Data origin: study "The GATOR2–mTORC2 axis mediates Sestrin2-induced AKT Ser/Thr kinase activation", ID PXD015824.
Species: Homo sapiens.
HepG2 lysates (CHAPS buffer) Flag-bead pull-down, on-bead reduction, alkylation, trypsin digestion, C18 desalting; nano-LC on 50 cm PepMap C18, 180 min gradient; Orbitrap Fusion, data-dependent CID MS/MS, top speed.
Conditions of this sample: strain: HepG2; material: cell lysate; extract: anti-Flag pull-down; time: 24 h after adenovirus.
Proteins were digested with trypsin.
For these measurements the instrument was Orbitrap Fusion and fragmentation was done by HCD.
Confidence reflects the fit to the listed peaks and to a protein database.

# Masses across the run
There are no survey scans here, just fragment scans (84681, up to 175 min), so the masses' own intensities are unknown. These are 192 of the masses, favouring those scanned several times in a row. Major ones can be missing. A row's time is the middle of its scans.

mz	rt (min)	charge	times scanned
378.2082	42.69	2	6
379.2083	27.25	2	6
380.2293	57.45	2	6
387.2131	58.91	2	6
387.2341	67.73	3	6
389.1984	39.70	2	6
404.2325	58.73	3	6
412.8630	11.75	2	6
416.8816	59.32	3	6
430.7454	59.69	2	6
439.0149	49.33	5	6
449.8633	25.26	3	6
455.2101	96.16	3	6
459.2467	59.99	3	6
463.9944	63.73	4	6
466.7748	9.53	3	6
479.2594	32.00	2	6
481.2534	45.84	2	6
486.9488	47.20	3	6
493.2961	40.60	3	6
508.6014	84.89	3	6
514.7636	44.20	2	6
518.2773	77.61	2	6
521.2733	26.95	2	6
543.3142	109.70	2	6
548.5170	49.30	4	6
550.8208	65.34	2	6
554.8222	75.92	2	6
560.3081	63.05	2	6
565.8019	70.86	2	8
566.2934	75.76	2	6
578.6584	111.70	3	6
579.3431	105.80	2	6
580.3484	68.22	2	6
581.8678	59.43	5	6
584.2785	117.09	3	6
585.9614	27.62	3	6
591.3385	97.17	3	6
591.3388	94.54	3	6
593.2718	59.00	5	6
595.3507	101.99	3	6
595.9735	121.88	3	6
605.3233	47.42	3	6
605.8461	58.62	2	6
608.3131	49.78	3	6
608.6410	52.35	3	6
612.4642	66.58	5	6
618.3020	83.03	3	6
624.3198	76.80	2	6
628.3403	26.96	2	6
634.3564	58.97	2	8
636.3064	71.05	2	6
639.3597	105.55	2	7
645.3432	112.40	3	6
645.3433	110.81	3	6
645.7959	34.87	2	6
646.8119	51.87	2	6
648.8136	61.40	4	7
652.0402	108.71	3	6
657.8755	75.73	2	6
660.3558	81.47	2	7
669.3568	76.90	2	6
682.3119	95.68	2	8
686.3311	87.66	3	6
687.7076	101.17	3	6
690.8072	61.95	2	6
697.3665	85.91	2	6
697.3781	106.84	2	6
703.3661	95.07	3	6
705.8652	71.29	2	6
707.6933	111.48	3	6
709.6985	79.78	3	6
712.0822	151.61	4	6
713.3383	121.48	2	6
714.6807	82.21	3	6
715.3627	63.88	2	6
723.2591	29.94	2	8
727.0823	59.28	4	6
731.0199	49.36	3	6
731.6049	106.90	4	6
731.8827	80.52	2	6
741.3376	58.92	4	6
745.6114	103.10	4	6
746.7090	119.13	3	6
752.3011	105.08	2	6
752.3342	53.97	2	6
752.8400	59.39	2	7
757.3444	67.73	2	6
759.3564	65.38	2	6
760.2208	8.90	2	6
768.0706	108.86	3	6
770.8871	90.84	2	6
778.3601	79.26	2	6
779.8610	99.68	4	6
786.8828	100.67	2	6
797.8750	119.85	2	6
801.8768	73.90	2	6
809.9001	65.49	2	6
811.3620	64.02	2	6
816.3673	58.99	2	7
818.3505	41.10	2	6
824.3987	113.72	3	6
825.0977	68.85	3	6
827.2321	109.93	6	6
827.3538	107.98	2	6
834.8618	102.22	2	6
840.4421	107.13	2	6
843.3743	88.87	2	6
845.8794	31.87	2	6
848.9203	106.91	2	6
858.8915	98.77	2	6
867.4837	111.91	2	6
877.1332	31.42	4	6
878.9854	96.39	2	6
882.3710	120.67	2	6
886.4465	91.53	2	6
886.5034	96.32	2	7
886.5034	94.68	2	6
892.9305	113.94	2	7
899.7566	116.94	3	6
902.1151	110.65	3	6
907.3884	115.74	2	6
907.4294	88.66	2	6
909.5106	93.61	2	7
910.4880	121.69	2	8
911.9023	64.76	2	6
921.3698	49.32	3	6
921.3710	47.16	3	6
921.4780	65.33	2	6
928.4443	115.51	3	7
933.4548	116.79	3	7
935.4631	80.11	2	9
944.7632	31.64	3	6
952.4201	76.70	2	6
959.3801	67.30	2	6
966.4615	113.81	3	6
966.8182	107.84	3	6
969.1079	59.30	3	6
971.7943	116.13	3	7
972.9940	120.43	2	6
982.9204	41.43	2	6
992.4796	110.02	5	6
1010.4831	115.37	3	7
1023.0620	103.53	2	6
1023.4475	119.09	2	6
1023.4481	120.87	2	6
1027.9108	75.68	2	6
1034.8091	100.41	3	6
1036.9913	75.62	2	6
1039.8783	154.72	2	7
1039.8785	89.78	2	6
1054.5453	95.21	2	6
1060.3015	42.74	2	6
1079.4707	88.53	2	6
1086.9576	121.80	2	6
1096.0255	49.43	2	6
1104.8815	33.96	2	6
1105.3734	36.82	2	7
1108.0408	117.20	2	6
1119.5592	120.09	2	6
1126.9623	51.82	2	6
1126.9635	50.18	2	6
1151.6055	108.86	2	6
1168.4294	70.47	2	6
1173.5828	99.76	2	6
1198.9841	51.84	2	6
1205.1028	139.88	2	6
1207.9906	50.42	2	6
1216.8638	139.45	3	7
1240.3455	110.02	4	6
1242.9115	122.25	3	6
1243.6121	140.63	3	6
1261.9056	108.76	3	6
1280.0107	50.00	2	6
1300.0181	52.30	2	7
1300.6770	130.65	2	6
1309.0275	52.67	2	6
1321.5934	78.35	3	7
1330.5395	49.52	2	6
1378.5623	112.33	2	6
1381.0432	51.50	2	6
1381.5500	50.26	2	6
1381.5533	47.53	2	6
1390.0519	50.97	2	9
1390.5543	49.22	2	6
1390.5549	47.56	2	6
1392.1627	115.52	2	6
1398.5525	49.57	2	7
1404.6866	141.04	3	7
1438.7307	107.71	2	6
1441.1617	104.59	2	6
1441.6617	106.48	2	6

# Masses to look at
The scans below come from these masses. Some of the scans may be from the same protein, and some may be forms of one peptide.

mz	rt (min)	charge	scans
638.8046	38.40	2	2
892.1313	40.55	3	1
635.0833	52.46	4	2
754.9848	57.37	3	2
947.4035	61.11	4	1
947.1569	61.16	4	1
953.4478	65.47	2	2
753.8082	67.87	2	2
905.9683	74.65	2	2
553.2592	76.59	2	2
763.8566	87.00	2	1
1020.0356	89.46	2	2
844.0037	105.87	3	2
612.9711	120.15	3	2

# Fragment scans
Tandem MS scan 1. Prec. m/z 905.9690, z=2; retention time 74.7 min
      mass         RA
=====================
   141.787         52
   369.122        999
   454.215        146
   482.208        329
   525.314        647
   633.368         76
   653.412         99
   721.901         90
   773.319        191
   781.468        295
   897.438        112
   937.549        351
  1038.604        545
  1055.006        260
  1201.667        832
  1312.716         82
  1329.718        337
Top hit: C(cam)PQ(-nh3)LQYTGVQKPGPVR
Confidence in the match: likely
Close rivals: none
Matched peaks: b3 at 369.122 | b4 at 482.208 | y5 at 525.314 | y6 at 653.412 | y13^2 at 721.901 | b6 at 773.319 | y7 at 781.468 | precursor-NH3^2 at 897.438 | y9 at 937.549 | y10 at 1038.604 | y11 at 1201.667 | y12-NH3 at 1312.716 | y12 at 1329.718

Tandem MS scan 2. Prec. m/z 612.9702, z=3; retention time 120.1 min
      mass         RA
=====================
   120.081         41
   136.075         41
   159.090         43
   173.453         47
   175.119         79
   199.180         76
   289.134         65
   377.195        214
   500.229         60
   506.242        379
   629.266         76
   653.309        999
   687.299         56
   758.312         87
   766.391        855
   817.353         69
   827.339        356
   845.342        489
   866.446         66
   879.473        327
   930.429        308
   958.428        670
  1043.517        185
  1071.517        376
Top hit: DRPMEESLLLFEAMR
Confidence in the match: near certain
Close rivals: none
Matched peaks: Imm-F at 120.081 | y1 at 175.119 | y2-NH3 at 289.134 | y3 at 377.195 | b4 at 500.229 | y4 at 506.242 | b5 at 629.266 | y5 at 653.309 | PMEESL internal at 687.299 | b6 at 758.312 | y6 at 766.391 | a7 at 817.353 | b7-H2O at 827.339 | b7 at 845.342 | y7 at 879.473 | a8 at 930.429 | b8 at 958.428 | a9 at 1043.517 | b9 at 1071.517

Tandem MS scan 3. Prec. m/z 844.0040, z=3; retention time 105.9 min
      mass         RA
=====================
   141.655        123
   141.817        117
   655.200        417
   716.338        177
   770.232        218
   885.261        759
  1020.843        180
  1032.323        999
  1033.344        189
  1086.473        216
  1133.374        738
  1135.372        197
Top hit: GEDGMC(cam)AGPLAGPALTFDDC(cam)C(cam)C(cam)R
Confidence in the match: toss-up
Close rivals: none
Matched peaks: y4 at 655.200 | y5 at 770.232 | y6 at 885.261 | y7 at 1032.323 | y8 at 1133.374

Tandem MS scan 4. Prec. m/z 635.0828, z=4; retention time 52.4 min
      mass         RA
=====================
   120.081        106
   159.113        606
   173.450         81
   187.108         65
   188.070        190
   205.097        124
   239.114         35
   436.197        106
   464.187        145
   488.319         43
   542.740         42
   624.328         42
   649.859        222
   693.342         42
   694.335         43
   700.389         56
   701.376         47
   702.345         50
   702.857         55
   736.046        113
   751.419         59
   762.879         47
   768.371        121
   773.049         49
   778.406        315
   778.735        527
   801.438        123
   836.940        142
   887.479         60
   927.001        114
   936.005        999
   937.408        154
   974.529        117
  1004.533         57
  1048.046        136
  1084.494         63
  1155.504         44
Top hit: SVQQSHPTATTTPARPYPELISR
Confidence in the match: near certain
Close rivals: none
Matched peaks: a2 at 159.113 | b2 at 187.108 | y4 at 488.319 | y11^2 at 649.859 | y12^2 at 700.389 | y14^2 at 801.438 | y16^2 at 887.479 | y17-H2O^2 at 927.001 | y17^2 at 936.005 | y8 at 974.529 | y18^2 at 1004.533 | y19^2 at 1048.046

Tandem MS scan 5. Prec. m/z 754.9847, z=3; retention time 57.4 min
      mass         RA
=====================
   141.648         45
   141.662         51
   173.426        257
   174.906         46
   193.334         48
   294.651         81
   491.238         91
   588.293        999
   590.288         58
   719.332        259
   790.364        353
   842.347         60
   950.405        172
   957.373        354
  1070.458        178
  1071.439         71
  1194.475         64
Top hit: LN(deam)STHC(cam)QDINEC(cam)AMPGVC(cam)R
Confidence in the match: likely
Close rivals: LNSTHC(cam)Q(deam)DINEC(cam)AMPGVC(cam)R (long shot)
Matched peaks (top candidate): y5^2 at 294.651 | y4 at 491.238 | y5 at 588.293 | y6 at 719.332 | y7 at 790.364 | b7 at 842.347 | y8 at 950.405 | b8 at 957.373 | b9 at 1070.458

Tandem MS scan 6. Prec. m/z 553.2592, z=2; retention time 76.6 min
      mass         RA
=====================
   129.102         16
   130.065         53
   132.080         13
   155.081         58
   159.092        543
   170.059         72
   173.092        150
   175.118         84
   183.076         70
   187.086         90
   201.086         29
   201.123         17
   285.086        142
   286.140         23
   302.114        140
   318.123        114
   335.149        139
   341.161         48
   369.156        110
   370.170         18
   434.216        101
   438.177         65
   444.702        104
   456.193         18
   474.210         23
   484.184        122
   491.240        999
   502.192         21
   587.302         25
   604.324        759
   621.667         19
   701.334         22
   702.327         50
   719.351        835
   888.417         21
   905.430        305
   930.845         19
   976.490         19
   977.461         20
Top hit: EAWDLGVC(cam)R
Confidence in the match: near certain
Close rivals: none
Matched peaks: Imm-W at 159.092 | a2 at 173.092 | y1 at 175.118 | b2-H2O at 183.076 | b2 at 201.086 | DLG internal at 286.140 | WD internal at 302.114 | y2-NH3 at 318.123 | y2 at 335.149 | b3-H2O at 369.156 | y3 at 434.216 | y7-NH3^2 at 444.702 | y4-NH3 at 474.210 | b4-H2O at 484.184 | y4 at 491.240 | b4 at 502.192 | y5-NH3 at 587.302 | y5 at 604.324 | y6-H2O at 701.334 | y6-NH3 at 702.327 | y6 at 719.351 | y7 at 905.430

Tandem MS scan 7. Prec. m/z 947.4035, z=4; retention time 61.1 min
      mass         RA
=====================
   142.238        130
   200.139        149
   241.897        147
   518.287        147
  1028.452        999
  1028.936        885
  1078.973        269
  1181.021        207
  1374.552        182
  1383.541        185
Top hit: N(deam)LQGSYVC(cam)VC(cam)DEGFTPTQDQHGC(cam)EEVEQPHHK
Confidence in the match: toss-up
Close rivals: NLQGSYVC(cam)VC(cam)DEGFTPTQDQHGC(cam)EEVEQPHHK via the M+1 peak (long shot); NLQ(deam)GSYVC(cam)VC(cam)DEGFTPTQDQHGC(cam)EEVEQPHHK (long shot)
Matched peaks (top candidate): y4 at 518.287 | y17^2 at 1028.452 | y18^2 at 1078.973 | y20^2 at 1181.021 | y23-NH3^2 at 1374.552 | b24-H2O^2 at 1383.541

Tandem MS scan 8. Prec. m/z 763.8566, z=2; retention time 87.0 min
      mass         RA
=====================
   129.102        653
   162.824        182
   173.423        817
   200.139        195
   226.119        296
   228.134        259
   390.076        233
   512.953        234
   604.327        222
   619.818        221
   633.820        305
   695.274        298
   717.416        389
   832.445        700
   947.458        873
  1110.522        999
Top hit: (ac)-MDKYDDLGLEASK
Confidence in the match: near certain
Close rivals: none
Matched peaks: y1-H2O at 129.102 | y6 at 604.327 | y11^2 at 619.818 | b5 at 695.274 | y7 at 717.416 | y8 at 832.445 | y9 at 947.458 | y10 at 1110.522

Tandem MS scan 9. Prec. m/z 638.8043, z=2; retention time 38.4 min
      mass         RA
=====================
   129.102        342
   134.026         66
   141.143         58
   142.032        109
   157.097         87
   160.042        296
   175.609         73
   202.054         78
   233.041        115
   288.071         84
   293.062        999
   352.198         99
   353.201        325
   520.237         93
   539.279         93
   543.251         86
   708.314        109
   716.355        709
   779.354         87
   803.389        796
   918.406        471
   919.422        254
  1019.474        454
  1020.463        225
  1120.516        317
Top hit: GVTTDSPVSEER
Confidence in the match: near certain
Close rivals: none
Matched peaks: a2 at 129.102 | b2 at 157.097 | y4 at 520.237 | y6 at 716.355 | y7 at 803.389 | y8 at 918.406 | y9 at 1019.474 | y10 at 1120.516

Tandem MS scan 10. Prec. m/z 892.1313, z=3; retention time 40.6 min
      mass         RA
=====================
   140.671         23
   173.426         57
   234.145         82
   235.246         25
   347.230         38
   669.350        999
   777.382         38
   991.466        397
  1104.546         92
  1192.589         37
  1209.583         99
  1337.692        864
Top hit: no confident match

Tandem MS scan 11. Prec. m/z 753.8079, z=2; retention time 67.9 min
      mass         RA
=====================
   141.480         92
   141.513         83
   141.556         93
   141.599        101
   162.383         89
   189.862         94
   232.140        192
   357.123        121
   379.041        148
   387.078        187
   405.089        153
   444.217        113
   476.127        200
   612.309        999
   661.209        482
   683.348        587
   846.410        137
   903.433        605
Top hit: C(pyrocam)TC(cam)AQGYAPAPDGR
Confidence in the match: likely
Close rivals: none
Matched peaks: y2 at 232.140 | b3-H2O at 387.078 | b3 at 405.089 | y4 at 444.217 | b4 at 476.127 | y6 at 612.309 | b6 at 661.209 | y7 at 683.348 | y8 at 846.410 | y9 at 903.433

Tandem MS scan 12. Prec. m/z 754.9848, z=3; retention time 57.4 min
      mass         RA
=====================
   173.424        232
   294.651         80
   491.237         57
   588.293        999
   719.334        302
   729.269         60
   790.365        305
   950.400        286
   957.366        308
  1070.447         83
Top hit: LN(deam)STHC(cam)QDINEC(cam)AMPGVC(cam)R
Confidence in the match: likely
Close rivals: LNSTHC(cam)Q(deam)DINEC(cam)AMPGVC(cam)R (long shot)
Matched peaks (top candidate): y5^2 at 294.651 | y4 at 491.237 | y5 at 588.293 | y6 at 719.334 | y7 at 790.365 | y8 at 950.400 | b8 at 957.366 | b9 at 1070.447

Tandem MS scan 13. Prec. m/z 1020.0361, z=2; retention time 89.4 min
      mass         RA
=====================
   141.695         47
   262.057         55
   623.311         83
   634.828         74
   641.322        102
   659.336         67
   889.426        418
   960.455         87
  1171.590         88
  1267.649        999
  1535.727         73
Top hit: TGALSTGALPPLAPEGDSVASK
Confidence in the match: toss-up
Close rivals: none
Matched peaks: b8-H2O at 641.322 | b8 at 659.336 | y9 at 889.426 | y10 at 960.455 | y13 at 1267.649

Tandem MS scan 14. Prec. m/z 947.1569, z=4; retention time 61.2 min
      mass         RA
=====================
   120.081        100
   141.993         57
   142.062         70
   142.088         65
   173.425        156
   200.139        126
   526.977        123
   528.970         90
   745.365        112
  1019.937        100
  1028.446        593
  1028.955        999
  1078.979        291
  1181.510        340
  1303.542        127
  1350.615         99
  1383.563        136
Top hit: NLQGSYVC(cam)VC(cam)DEGFTPTQDQHGC(cam)EEVEQPHHK
Confidence in the match: toss-up
Close rivals: none
Matched peaks: Imm-F at 120.081 | a2 at 200.139 | b7-NH3 at 745.365 | y17-NH3^2 at 1019.937 | y17^2 at 1028.446 | y17^2 M+1 at 1028.955 | y18^2 at 1078.979 | b10 at 1181.510 | b24-NH3^2 at 1383.563

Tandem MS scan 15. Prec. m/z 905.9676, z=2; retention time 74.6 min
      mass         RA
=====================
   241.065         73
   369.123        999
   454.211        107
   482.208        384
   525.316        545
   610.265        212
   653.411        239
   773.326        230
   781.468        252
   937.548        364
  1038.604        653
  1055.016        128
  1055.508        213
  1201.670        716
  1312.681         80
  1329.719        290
Top hit: C(pyrocam)PQLQYTGVQKPGPVR
Confidence in the match: likely
Close rivals: none
Matched peaks: b2 at 241.065 | b3 at 369.123 | a4 at 454.211 | b4 at 482.208 | y5 at 525.316 | b5 at 610.265 | y6 at 653.411 | b6 at 773.326 | y7 at 781.468 | y9 at 937.548 | y10 at 1038.604 | y11 at 1201.670 | y12 at 1329.719

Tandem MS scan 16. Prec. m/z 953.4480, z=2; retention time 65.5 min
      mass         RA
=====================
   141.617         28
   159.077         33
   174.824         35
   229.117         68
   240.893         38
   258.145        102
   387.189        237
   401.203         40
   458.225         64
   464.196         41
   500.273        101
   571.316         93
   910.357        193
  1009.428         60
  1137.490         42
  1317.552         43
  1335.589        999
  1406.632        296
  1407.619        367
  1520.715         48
Top hit: SAVEIAPTQVTETDEC(cam)R
Confidence in the match: near certain
Close rivals: none
Matched peaks: b2 at 159.077 | b3 at 258.145 | b4 at 387.189 | QVTE internal at 458.225 | y3 at 464.196 | b5 at 500.273 | b6 at 571.316 | y7 at 910.357 | y8 at 1009.428 | y9 at 1137.490 | y11 at 1335.589 | y12 at 1406.632

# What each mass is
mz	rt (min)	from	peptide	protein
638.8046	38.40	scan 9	GVTTDSPVSEER	LTBP3
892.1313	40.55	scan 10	unassigned	-
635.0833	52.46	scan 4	SVQQSHPTATTTPARPYPELISR	LTBP3
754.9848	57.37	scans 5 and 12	LN(deam)STHC(cam)QDINEC(cam)AMPGVC(cam)R (uncertain)	LTBP3
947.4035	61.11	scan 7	N(deam)LQGSYVC(cam)VC(cam)DEGFTPTQDQHGC(cam)EEVEQPHHK (only a guess)	LTBP3, if the peptide is right
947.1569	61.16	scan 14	NLQGSYVC(cam)VC(cam)DEGFTPTQDQHGC(cam)EEVEQPHHK (uncertain)	LTBP3, if the peptide is right
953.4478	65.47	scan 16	SAVEIAPTQVTETDEC(cam)R	LTBP3
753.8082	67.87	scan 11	C(pyrocam)TC(cam)AQGYAPAPDGR (uncertain)	LTBP3, if the peptide is right
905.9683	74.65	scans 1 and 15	C(cam)PQ(-nh3)LQYTGVQKPGPVR (uncertain)	LTBP3, if the peptide is right
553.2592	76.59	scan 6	EAWDLGVC(cam)R	TRIM21
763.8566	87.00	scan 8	(ac)-MDKYDDLGLEASK	LIMD1
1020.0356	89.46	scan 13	TGALSTGALPPLAPEGDSVASK (uncertain)	LTBP3, if the peptide is right
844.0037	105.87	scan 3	GEDGMC(cam)AGPLAGPALTFDDC(cam)C(cam)C(cam)R (uncertain)	LTBP3, if the peptide is right
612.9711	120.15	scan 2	DRPMEESLLLFEAMR	QARS1

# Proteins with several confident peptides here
- Scans 4, 5, 9, 12 and 16: 4 peptides of Latent-transforming growth factor beta-binding protein 3 (LTBP3, Q9NS15). These scans cover residues 348-366, 511-545 and 563-579 of its 1303 residues. Scans 1, 3, 7, 11, 13, 14 and 15 may belong here too.